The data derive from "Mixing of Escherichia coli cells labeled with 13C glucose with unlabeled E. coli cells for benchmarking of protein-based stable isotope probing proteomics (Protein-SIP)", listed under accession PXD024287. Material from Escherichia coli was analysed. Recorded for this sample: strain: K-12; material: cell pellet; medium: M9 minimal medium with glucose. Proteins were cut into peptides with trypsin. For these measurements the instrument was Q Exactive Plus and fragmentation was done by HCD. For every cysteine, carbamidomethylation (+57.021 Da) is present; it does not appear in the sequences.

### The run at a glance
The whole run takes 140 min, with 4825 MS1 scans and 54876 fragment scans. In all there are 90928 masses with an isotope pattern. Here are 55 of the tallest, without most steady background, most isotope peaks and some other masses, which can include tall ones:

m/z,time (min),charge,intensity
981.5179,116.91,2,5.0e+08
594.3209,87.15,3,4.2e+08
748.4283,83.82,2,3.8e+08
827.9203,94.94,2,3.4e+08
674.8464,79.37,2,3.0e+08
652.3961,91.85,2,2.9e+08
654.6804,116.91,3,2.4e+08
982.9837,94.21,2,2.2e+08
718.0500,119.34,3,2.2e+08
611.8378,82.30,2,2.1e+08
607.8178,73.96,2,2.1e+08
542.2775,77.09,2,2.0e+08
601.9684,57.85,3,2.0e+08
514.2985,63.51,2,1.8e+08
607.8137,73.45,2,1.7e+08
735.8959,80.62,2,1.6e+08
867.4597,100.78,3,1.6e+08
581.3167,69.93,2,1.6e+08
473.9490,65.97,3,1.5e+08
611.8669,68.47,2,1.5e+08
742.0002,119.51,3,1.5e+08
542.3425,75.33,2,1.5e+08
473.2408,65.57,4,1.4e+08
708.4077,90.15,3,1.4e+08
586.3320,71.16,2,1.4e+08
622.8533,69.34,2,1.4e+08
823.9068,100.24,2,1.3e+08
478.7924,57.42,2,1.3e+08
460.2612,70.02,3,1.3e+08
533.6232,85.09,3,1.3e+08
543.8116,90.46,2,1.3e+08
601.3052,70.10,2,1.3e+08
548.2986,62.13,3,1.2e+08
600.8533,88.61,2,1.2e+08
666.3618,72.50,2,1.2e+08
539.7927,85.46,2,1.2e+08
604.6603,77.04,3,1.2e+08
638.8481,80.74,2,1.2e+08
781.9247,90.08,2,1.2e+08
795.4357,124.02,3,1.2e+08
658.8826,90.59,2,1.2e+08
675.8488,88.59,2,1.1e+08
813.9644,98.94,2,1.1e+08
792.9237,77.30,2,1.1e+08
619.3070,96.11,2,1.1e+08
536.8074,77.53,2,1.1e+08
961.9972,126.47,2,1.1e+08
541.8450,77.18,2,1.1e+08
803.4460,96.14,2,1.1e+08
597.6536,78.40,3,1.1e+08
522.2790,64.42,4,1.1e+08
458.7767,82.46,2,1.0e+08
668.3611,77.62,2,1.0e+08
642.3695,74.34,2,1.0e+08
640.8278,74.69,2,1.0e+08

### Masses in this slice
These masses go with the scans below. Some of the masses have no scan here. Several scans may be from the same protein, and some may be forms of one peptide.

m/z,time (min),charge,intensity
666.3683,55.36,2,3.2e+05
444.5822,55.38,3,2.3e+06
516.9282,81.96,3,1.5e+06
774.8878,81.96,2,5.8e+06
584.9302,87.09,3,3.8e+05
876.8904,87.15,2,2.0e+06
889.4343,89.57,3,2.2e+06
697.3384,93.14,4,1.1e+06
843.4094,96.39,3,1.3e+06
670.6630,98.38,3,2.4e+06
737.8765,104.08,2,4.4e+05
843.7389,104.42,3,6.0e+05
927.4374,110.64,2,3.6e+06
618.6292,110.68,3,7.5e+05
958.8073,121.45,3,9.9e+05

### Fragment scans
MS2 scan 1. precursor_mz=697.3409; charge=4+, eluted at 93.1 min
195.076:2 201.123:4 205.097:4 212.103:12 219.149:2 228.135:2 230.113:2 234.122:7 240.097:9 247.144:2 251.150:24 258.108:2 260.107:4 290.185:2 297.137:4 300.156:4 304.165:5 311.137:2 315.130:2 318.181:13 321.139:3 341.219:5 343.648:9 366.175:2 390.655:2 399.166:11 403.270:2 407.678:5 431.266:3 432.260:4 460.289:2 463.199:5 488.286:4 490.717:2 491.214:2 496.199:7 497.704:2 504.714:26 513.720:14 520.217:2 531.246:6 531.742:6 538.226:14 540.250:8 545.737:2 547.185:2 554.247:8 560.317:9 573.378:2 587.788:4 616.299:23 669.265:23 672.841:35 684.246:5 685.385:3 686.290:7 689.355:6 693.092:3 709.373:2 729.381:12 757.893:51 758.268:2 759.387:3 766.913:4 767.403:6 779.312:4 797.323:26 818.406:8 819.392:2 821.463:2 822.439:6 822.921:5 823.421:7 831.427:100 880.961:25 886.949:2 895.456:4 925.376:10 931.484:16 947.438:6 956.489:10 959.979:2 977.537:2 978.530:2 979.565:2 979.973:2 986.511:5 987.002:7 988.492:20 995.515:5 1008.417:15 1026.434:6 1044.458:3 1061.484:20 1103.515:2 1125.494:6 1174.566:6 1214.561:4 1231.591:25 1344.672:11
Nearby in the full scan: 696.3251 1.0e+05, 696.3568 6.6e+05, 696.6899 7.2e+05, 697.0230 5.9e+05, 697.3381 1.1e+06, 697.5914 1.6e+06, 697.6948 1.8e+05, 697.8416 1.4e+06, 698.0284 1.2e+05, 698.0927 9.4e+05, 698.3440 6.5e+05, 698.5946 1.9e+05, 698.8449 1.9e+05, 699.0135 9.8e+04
Sequence: IHN[+0.9840]GDMQQTVFGILGINEEEQREK
How sure: very high
Protein: Aspartate--tRNA ligase (aspS, P21889)
Explained peaks:
432.260  y3
560.317  y4
689.355  y5
818.406  y6
947.438  y7
1061.484  y8
531.246  y8++
1174.566  y9
587.788  y9++
1231.591  y10
616.299  y10++
1344.672  y11
672.841  y11++
729.381  y12++
757.893  y13++
831.427  y14++
880.961  y15++
931.484  y16++
995.515  y17++
251.150  b2
366.175  b3
212.103  b4++
538.226  b5
669.265  b6
797.323  b7
399.166  b7++
925.376  b8
463.199  b8++
1026.434  b9
513.720  b9++
1125.494  b10
1044.458  y8-NH3
1214.561  y10-NH3
822.921  y14-NH3++
986.511  y17-H2O++
987.002  y17-NH3++
520.217  b5-H2O
779.312  b7-H2O
390.655  b7-NH3++
1008.417  b9-H2O
504.714  b9-H2O++
554.247  b10-H2O++
201.123  int TV
205.097  int FG
219.149  int VF-CO
228.135  int IN
230.113  int QT
240.097  int EQ-H2O
247.144  int VF
258.108  int EQ
260.107  int MQ
304.165  int VFG
318.181  int FGI
341.219  int GILG
431.266  int FGIL
823.421  y14-NH3++ isotope

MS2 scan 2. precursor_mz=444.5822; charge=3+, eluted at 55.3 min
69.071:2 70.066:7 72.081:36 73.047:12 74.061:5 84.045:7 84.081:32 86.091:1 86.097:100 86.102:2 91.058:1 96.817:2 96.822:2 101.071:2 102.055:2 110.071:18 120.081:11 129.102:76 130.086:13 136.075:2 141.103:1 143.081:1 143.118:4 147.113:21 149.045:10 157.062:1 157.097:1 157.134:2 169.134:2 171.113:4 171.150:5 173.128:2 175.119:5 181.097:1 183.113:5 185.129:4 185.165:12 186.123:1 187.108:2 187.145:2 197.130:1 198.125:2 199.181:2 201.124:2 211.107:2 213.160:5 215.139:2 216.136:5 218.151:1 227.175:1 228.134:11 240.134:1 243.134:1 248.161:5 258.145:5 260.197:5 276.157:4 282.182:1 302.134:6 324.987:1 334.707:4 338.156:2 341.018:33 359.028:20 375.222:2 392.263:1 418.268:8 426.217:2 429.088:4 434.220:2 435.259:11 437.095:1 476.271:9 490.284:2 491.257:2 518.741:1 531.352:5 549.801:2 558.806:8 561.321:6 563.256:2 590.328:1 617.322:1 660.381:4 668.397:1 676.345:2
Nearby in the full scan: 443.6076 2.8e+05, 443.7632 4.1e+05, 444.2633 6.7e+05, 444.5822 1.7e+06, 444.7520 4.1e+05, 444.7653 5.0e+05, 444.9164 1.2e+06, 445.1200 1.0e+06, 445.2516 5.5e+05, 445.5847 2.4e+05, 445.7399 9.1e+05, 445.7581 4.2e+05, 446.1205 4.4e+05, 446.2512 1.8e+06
Sequence: SKSDVFHLGLTK
How sure: very high
Protein: Uridine phosphorylase (udp, P12758)
Explained peaks:
147.113  y1
74.061  y1++
248.161  y2
418.268  y4
531.352  y5
668.397  y6
334.707  y6++
558.806  y10++
216.136  b2
129.102  y1-H2O
130.086  y1-NH3
201.124  y4-NH3++
549.801  y10-H2O++
198.125  b2-H2O
143.081  b3-H2O++
302.134  int SDV
72.081  imm V
84.081  imm K-NH3
86.097  imm L/I
110.071  imm H
120.081  imm F

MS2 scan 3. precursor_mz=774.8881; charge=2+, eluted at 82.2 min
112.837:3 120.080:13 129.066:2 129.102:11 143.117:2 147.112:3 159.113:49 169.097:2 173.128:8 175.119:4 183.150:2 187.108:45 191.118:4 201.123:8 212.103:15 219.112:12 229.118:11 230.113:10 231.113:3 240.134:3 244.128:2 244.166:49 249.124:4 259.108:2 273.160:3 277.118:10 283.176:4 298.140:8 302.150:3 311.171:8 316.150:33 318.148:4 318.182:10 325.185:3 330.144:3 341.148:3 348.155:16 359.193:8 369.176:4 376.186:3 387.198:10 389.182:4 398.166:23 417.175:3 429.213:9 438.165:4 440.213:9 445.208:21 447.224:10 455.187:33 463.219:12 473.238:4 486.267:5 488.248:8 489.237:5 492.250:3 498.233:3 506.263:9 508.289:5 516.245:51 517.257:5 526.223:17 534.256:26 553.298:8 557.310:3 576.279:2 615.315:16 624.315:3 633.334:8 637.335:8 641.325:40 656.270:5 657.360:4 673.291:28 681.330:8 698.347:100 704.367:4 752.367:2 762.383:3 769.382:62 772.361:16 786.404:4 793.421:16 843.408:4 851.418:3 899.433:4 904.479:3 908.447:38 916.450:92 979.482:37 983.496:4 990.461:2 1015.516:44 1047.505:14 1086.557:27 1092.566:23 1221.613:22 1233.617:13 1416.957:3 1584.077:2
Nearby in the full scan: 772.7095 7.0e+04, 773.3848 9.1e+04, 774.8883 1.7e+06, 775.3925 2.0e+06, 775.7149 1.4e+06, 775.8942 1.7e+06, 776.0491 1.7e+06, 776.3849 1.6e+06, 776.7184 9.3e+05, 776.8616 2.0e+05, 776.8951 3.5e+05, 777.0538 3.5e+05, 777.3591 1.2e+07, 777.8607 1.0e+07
Sequence: SVEFAVFAGPANDPK
How sure: very high
Protein: Aspartate--tRNA ligase (aspS, P21889)
Explained peaks:
147.112  y1
244.166  y2
359.193  y3
473.238  y4
641.325  y6
698.347  y7
769.382  y8
916.450  y9
1015.516  y10
1086.557  y11
1233.617  y12
187.108  b2
316.150  b3
463.219  b4
534.256  b5
851.418  b8
908.447  b9
129.102  y1-H2O
376.186  y8-H2O++
899.433  y9-NH3
169.097  b2-H2O
298.140  b3-H2O
445.208  b4-H2O
516.245  b5-H2O
615.315  b6-H2O
762.383  b7-H2O
159.113  a2
506.263  a5
129.066  int AG
191.118  int FA-CO
201.123  int VE-CO
219.112  int FA
229.118  int VE
249.124  int EF-CO
259.108  int EF-H2O
277.118  int EF
318.182  int FAV
330.144  int EFA-H2O
348.155  int EFA
398.166  int PAND
447.224  int VEFA
120.080  imm F

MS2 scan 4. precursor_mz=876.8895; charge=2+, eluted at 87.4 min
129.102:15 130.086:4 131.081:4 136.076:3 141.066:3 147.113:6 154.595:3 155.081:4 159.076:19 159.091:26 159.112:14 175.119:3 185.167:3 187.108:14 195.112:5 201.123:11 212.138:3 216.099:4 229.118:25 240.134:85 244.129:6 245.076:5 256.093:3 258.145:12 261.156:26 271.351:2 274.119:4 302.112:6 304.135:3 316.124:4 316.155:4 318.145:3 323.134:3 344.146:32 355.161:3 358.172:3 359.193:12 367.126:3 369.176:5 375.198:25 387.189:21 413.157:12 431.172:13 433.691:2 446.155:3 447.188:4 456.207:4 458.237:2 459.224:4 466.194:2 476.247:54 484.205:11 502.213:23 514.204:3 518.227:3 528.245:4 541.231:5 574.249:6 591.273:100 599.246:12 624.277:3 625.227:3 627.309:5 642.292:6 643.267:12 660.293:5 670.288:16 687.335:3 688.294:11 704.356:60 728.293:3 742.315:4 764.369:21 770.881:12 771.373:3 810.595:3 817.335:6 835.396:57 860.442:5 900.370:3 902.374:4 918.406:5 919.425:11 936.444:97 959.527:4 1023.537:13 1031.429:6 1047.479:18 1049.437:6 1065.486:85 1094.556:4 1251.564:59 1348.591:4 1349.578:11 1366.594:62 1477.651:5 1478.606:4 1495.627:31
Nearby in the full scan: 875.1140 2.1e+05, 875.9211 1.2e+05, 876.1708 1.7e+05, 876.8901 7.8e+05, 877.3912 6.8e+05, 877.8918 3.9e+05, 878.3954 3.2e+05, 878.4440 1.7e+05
Sequence: ASVEDWETMIDTNNK
How sure: very high
Protein: NADP-dependent 3-hydroxy acid dehydrogenase YdfG (ydfG, P39831)
Explained peaks:
147.113  y1
261.156  y2
375.198  y3
476.247  y4
591.273  y5
704.356  y6
835.396  y7
936.444  y8
1065.486  y9
1251.564  y10
1366.594  y11
1495.627  y12
159.076  b2
258.145  b3
387.189  b4
502.213  b5
688.294  b6
817.335  b7
129.102  y1-H2O
130.086  y1-NH3
244.129  y2-NH3
358.172  y3-NH3
458.237  y4-H2O
459.224  y4-NH3
574.249  y5-NH3
687.335  y6-NH3
919.425  y8-NH3
1047.479  y9-H2O
1348.591  y11-H2O
1349.578  y11-NH3
1478.606  y12-NH3
141.066  b2-H2O
240.134  b3-H2O
369.176  b4-H2O
484.205  b5-H2O
670.288  b6-H2O
900.370  b8-H2O
131.081  a2
359.193  a4
660.293  a6
159.112  int SV-CO
187.108  int SV
201.123  int VE-CO
216.099  int TN
229.118  int VE
245.076  int ED
274.119  int DW-CO
302.112  int DW
344.146  int VED
159.091  imm W

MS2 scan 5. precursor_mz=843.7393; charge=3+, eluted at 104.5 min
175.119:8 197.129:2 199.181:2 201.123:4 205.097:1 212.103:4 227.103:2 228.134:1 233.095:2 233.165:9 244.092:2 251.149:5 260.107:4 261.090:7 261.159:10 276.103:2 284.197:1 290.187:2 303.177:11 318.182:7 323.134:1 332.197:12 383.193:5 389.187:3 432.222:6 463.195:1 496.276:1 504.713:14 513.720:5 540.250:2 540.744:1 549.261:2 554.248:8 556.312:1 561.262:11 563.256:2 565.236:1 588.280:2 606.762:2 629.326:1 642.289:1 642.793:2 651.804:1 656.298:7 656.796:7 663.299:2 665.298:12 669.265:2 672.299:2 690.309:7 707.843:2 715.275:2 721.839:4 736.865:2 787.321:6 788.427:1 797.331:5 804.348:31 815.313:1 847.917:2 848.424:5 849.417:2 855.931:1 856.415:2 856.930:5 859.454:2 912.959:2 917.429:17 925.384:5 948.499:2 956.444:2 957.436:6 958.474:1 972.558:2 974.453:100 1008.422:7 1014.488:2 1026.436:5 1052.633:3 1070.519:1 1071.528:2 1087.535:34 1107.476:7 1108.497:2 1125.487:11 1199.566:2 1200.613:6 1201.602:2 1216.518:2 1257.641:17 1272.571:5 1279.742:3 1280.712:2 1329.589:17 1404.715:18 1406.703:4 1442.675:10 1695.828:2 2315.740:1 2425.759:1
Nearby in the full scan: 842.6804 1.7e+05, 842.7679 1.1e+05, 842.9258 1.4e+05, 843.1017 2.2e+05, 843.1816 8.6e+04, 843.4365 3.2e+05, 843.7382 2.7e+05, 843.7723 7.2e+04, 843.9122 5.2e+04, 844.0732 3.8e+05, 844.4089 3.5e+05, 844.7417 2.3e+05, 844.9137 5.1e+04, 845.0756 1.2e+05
Relative to scan 1, the neutral mass is about 257.14 Da lighter. Recurring here: scan 1's b4++, b6, b7, b8, b8++, b9, b9++ and b10. Moved by the same mass: that scan's y3 to 175.119 (y1 here), y4 to 303.177 (y2 here), y5 to 432.222 (y3 here), y6 to 561.262 (y4 here), y7 to 690.309 (y5 here).
Sequence: IHN[+0.9840]GDMQQTVFGILGINEEEQR
How sure: high
Protein: Aspartate--tRNA ligase (aspS, P21889)
Explained peaks:
175.119  y1
303.177  y2
432.222  y3
561.262  y4
690.309  y5
804.348  y6
917.429  y7
974.453  y8
1087.535  y9
1200.613  y10
1257.641  y11
629.326  y11++
1404.715  y12
251.149  b2
212.103  b4++
669.265  b6
797.331  b7
925.384  b8
463.195  b8++
1026.436  b9
513.720  b9++
1125.487  b10
563.256  b10++
1272.571  b11
1329.589  b12
665.298  b12++
1442.675  b13
721.839  b13++
672.299  y5-H2O
787.321  y6-NH3
956.444  y8-H2O
957.436  y8-NH3
1070.519  y9-NH3
1199.566  y21-H2O++
1008.422  b9-H2O
504.713  b9-H2O++
1107.476  b10-H2O
554.248  b10-H2O++
656.298  b12-H2O++
201.123  int TV
205.097  int FG
228.134  int IN
244.092  int NE
260.107  int MQ
284.197  int GIL
318.182  int FGI
656.796  b12-H2O++ isotope

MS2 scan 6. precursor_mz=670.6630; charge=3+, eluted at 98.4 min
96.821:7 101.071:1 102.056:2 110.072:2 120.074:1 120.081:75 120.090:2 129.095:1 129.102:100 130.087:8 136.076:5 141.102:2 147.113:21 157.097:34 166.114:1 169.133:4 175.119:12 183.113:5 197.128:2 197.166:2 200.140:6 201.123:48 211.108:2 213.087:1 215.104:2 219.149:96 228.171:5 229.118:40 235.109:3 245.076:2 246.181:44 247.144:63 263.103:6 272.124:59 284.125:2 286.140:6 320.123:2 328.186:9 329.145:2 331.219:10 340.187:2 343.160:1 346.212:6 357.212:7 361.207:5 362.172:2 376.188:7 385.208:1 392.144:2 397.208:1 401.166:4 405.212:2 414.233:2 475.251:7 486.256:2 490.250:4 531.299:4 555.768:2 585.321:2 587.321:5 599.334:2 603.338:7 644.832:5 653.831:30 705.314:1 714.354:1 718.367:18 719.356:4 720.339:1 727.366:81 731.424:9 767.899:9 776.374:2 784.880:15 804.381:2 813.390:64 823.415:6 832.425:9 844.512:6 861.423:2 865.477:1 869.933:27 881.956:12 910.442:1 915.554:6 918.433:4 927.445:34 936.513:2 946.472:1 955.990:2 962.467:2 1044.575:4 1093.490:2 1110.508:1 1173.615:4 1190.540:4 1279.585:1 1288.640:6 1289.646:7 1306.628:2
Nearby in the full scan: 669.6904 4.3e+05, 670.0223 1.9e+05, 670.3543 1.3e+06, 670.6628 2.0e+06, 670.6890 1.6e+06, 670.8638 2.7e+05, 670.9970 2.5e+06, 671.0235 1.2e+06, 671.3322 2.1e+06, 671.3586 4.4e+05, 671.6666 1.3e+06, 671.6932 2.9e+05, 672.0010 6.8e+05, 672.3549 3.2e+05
Sequence: GVDLGDFPVMTFAEAERR
How sure: very high
Protein: Aspartate--tRNA ligase (aspS, P21889)
Explained peaks:
175.119  y1
331.219  y2
166.114  y2++
531.299  y4
490.250  y8++
555.768  y9++
653.831  y11++
727.366  y12++
784.880  y13++
813.390  y14++
869.933  y15++
927.445  y16++
157.097  b2
272.124  b3
385.208  b4
918.433  b17++
714.354  y6-NH3
861.423  y7-NH3
962.467  y8-NH3
1288.640  y11-H2O
644.832  y11-H2O++
718.367  y12-H2O++
804.381  y14-H2O++
129.102  a2
357.212  a4
169.133  int PV-CO
197.128  int PV
201.123  int DL-CO
215.104  int VD
229.118  int DL
235.109  int DF-CO
263.103  int DF
286.140  int DLG
320.123  int GDF
328.186  int VDL
401.166  int DLGD
102.056  imm E
120.081  imm F
1289.646  y11-H2O isotope
Looks chimeric with: VFVEVFDEEALKLEDVK (3+, m/z 670.35): y1 147.113, y2 246.181, b2 247.144, b3 346.212, y3 361.207, b4 475.251, y5 603.338, y6 731.424, y7 844.512, y8 915.554

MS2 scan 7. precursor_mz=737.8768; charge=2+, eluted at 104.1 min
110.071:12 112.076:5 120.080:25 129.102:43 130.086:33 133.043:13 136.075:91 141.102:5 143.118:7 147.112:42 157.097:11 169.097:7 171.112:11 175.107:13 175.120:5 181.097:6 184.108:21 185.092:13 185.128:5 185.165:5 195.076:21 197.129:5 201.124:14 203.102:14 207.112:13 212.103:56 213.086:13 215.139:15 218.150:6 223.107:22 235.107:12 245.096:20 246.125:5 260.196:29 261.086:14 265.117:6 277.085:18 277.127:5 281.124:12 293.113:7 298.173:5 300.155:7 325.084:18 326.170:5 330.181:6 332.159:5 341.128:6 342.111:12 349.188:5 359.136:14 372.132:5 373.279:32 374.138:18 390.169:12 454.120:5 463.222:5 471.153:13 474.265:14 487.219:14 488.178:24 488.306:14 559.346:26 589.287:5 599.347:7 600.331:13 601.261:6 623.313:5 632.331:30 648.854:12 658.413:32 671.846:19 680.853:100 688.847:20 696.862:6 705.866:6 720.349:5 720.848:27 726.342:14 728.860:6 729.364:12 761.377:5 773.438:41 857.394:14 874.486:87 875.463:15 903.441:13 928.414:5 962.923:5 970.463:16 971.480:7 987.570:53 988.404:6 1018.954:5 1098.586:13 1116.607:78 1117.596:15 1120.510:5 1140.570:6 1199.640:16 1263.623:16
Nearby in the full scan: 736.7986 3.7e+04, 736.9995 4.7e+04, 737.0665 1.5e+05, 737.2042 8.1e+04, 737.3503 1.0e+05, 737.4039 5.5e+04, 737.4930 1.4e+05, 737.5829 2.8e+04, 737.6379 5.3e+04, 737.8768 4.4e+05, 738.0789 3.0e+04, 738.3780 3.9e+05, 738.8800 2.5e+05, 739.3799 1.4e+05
Sequence: NPM[+15.9949]ELTDVADLLK
How sure: very high
Protein: Aspartate--tRNA ligase (aspS, P21889)
Explained peaks:
147.112  y1
260.196  y2
373.279  y3
488.306  y4
559.346  y5
658.413  y6
773.438  y7
874.486  y8
987.570  y9
1116.607  y10
632.331  y11++
680.853  y12++
212.103  b2
359.136  b3
488.178  b4
601.261  b5
129.102  y1-H2O
130.086  y1-NH3
1199.640  y11-CH4SO
600.331  y11-CH4SO++
648.854  y12-CH4SO++
671.846  y12-H2O++
195.076  b2-NH3
341.128  b3-H2O
342.111  b3-NH3
471.153  b4-NH3
184.108  a2
729.364  prec-NH3++
143.118  int VA-CO
171.112  int VA
197.129  int LT-H2O
215.139  int LT
245.096  int PM[+15.9949]
277.085  int M[+15.9949]E
300.155  int ADL
374.138  int PM[+15.9949]E
390.169  int M[+15.9949]EL
487.219  int PM[+15.9949]EL

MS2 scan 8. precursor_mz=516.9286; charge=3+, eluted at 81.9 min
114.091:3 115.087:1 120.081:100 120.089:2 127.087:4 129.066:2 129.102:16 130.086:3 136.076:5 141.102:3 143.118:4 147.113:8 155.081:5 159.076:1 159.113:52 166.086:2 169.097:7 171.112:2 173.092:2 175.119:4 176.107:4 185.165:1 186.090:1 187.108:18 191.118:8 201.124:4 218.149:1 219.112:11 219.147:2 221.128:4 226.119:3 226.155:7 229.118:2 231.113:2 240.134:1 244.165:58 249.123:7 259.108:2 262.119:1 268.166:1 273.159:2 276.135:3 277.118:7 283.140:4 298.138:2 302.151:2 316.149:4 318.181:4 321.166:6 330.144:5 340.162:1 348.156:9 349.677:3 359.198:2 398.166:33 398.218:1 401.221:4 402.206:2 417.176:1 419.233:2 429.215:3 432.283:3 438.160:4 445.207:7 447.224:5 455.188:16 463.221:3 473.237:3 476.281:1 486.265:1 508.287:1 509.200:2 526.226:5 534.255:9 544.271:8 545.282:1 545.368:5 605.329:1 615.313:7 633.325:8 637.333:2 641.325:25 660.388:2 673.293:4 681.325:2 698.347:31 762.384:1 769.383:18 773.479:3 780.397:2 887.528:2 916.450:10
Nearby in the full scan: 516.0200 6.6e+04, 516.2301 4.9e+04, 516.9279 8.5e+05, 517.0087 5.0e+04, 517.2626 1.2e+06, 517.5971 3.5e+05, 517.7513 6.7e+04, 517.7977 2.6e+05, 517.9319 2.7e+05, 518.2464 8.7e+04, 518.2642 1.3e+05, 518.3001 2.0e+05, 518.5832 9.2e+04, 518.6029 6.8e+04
Same neutral mass as scan 3, at another charge and at about the same time. Shared peaks include scan 3's b5, y1, y2, y4, y6, y7, y8 and y9.
Sequence: SVEFAVFAGPANDPK
How sure: very high
Protein: Aspartate--tRNA ligase (aspS, P21889)
Explained peaks:
147.113  y1
244.165  y2
473.237  y4
544.271  y5
641.325  y6
321.166  y6++
698.347  y7
349.677  y7++
769.383  y8
916.450  y9
187.108  b2
316.149  b3
463.221  b4
534.255  b5
633.325  b6
780.397  b7
129.102  y1-H2O
130.086  y1-NH3
226.155  y2-H2O
681.325  y7-NH3
169.097  b2-H2O
298.138  b3-H2O
445.207  b4-H2O
615.313  b6-H2O
762.384  b7-H2O
159.113  a2
605.329  a6
127.087  int GP-CO
129.066  int AG
143.118  int AV-CO
155.081  int GP
171.112  int AV
191.118  int FA-CO
201.124  int VE-CO
219.112  int FA
226.119  int AGP
229.118  int VE
249.123  int EF-CO
259.108  int EF-H2O
276.135  int FAG
277.118  int EF
283.140  int PAN
318.181  int FAV
330.144  int EFA-H2O
340.162  int GPAN
348.156  int EFA
398.166  int PAND
447.224  int VEFA
120.081  imm F

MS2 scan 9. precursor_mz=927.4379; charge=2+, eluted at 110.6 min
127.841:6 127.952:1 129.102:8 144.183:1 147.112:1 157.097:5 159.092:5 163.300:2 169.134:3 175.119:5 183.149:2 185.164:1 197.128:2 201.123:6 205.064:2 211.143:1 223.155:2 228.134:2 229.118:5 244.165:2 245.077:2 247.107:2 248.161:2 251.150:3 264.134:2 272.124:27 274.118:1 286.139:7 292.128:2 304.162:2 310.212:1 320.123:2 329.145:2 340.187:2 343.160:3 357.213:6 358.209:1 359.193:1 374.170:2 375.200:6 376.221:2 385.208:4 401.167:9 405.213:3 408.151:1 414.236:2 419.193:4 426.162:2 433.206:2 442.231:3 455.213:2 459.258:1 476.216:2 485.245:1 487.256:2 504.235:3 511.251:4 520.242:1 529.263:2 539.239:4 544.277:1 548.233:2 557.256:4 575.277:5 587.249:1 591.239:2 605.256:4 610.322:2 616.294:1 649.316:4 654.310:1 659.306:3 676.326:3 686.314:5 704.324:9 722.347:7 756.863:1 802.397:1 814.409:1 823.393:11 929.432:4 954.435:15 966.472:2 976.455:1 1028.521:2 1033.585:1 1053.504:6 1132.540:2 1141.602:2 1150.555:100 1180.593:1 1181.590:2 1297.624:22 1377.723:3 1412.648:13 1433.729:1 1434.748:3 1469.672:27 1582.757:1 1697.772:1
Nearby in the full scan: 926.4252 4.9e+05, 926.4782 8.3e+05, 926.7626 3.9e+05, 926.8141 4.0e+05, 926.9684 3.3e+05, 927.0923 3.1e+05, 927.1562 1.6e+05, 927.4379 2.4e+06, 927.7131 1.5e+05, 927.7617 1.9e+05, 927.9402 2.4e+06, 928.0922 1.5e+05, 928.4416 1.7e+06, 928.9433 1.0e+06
Relative to scan 6, this peptide measures about 156.11 Da lighter. Recurring here: scan 6's b2, b3, b4 and y1. Shifted by that mass, divided by the ion's charge: that scan's y4 to 375.200 (y3 here), y12++ to 649.316 (y11++ here).
Sequence: GVDLGDFPVMTFAEAER
How sure: very high
Protein: Aspartate--tRNA ligase (aspS, P21889)
Explained peaks:
175.119  y1
304.162  y2
375.200  y3
575.277  y5
722.347  y6
823.393  y7
954.435  y8
1053.504  y9
1150.555  y10
1297.624  y11
649.316  y11++
1412.648  y12
1469.672  y13
1582.757  y14
1697.772  y15
157.097  b2
272.124  b3
385.208  b4
442.231  b5
557.256  b6
704.324  b7
1132.540  b11
686.314  b7-H2O
129.102  a2
357.213  a4
414.236  a5
529.263  a6
676.326  a7
169.134  int PV-CO
197.128  int PV
201.123  int DL-CO
229.118  int DL
286.139  int DLG
320.123  int GDF
401.167  int DLGD
419.193  int FAEA
433.206  int LGDF
Looks chimeric with: QYPIVSIEDGLDESDWDGFAYQTK (3+, m/z 926.09): y1 147.112, y2 248.161, b2 292.128, y3 376.221, y5 610.322, y7 814.409, y8 929.432

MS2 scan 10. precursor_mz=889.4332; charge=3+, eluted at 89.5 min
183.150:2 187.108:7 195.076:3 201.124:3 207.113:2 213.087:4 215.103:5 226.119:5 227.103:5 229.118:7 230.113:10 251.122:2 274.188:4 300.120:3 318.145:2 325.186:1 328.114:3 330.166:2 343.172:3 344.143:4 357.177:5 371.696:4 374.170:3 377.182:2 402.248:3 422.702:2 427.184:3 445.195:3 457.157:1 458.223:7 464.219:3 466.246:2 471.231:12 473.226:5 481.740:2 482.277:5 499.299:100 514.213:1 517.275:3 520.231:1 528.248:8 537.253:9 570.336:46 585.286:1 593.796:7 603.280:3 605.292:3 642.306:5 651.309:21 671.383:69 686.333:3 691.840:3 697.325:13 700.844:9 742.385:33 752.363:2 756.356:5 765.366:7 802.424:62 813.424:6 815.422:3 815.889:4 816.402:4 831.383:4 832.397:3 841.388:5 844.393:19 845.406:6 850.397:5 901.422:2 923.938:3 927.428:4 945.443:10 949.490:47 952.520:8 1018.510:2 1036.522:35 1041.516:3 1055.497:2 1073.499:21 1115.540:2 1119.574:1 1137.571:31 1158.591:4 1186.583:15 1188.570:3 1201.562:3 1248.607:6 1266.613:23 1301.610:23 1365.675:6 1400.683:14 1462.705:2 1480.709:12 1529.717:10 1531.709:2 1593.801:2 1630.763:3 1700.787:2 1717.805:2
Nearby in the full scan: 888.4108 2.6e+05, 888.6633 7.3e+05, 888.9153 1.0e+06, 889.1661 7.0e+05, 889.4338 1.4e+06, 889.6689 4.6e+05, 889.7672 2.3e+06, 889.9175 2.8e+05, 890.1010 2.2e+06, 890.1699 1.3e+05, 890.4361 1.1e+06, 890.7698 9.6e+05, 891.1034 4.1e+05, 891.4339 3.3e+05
Sequence: ADRQPEFTQIDVETSFMTAPQVR
How sure: very high
Protein: Aspartate--tRNA ligase (aspS, P21889)
Explained peaks:
274.188  y2
402.248  y3
499.299  y4
570.336  y5
671.383  y6
802.424  y7
949.490  y8
1036.522  y9
1137.571  y10
1266.613  y11
1365.675  y12
1480.709  y13
1593.801  y14
343.172  b3
471.231  b4
697.325  b6
844.393  b7
422.702  b7++
945.443  b8
473.226  b8++
1073.499  b9
537.253  b9++
1186.583  b10
593.796  b10++
1301.610  b11
651.309  b11++
1400.683  b12
700.844  b12++
1529.717  b13
765.366  b13++
1630.763  b14
815.889  b14++
1717.805  b15
482.277  y4-NH3
466.246  y8-H2O++
1018.510  y9-H2O
1248.607  y11-H2O
1462.705  y13-H2O
927.428  b8-H2O
464.219  b8-H2O++
1055.497  b9-H2O
528.248  b9-H2O++
585.286  b10-NH3++
642.306  b11-H2O++
691.840  b12-H2O++
756.356  b13-H2O++
1700.787  b15-NH3
850.397  b15-H2O++
923.938  b16-H2O++
816.402  a7
1158.591  a10
187.108  int DV-CO
201.124  int ID-CO
215.103  int DV
226.119  int QP
227.103  int PE
229.118  int ID
230.113  int TQ
325.186  int PQV
330.166  int VET
344.143  int DVE
357.177  int QID
374.170  int PEF
377.182  int FTQ
445.195  int DVET
458.223  int TQID
603.280  int PEFTQ

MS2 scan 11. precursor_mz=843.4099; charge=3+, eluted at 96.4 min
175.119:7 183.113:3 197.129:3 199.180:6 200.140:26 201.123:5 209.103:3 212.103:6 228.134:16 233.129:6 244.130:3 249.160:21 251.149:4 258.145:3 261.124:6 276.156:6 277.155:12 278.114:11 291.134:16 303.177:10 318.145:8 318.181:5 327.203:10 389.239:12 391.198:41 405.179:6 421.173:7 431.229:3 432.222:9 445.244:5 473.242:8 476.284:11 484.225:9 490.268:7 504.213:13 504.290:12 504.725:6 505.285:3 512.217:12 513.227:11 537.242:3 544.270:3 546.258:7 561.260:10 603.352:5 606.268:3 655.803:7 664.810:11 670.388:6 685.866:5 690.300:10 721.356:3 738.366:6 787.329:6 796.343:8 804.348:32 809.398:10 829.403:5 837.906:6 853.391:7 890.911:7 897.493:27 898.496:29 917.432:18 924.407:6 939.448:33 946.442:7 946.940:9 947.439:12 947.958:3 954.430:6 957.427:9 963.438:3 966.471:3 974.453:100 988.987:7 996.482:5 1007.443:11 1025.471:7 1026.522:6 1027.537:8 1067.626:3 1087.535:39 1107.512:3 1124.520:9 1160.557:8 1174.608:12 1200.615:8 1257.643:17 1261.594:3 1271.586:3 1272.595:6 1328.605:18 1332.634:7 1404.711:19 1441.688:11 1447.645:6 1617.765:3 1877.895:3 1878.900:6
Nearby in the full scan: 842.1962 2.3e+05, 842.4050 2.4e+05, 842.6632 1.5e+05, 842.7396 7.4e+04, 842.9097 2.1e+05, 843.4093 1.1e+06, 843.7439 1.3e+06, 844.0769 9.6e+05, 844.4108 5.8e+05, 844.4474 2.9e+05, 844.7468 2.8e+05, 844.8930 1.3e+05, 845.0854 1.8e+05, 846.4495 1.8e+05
Against scan 5, this peptide measures about 0.99 Da lighter. Shared peaks include scan 5's y5, y6, y7, y8, y9, y10, y11 and y12. Shifted by that mass, divided by the ion's charge: scan 5's b7 to 796.343, b8 to 924.407, b9++ to 513.227, b10 to 1124.520, b11 to 1271.586.
Sequence: IHNGDMQQTVFGILGINEEEQR
How sure: very high
Protein: Aspartate--tRNA ligase (aspS, P21889)
Explained peaks:
175.119  y1
303.177  y2
432.222  y3
561.260  y4
690.300  y5
804.348  y6
917.432  y7
974.453  y8
1087.535  y9
544.270  y9++
1200.615  y10
1257.643  y11
1404.711  y12
996.482  y17++
251.149  b2
537.242  b5
796.343  b7
924.407  b8
513.227  b9++
1124.520  b10
1271.586  b11
1328.605  b12
664.810  b12++
1441.688  b13
721.356  b13++
787.329  y6-NH3
957.427  y8-NH3
1007.443  b9-H2O
655.803  b12-H2O++
183.113  int TV-H2O
200.140  int IN-CO
201.123  int TV
228.134  int IN
318.181  int FGI

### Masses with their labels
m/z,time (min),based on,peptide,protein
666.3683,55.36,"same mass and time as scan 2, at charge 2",SKSDVFHLGLTK,udp
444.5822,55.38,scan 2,SKSDVFHLGLTK,udp
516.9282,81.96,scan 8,SVEFAVFAGPANDPK,aspS
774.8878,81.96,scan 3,SVEFAVFAGPANDPK,aspS
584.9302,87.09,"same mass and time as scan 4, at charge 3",ASVEDWETMIDTNNK,ydfG
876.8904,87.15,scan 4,ASVEDWETMIDTNNK,ydfG
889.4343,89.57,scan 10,ADRQPEFTQIDVETSFMTAPQVR,aspS
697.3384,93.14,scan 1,IHN[+0.9840]GDMQQTVFGILGINEEEQREK,aspS
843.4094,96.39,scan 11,IHNGDMQQTVFGILGINEEEQR,aspS
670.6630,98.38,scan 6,GVDLGDFPVMTFAEAERR,aspS
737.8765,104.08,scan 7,NPM[+15.9949]ELTDVADLLK,aspS
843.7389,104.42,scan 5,IHN[+0.9840]GDMQQTVFGILGINEEEQR,aspS
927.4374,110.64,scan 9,GVDLGDFPVMTFAEAER,aspS
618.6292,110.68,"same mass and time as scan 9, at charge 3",GVDLGDFPVMTFAEAER,aspS
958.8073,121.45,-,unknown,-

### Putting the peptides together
- Scans 1, 3, 5, 6, 7, 8, 9, 10 and 11: 7 peptides of Aspartate--tRNA ligase (aspS, P21889). These scans cover residues 223-245, 261-278, 288-315 and 490-513 of its 590 residues.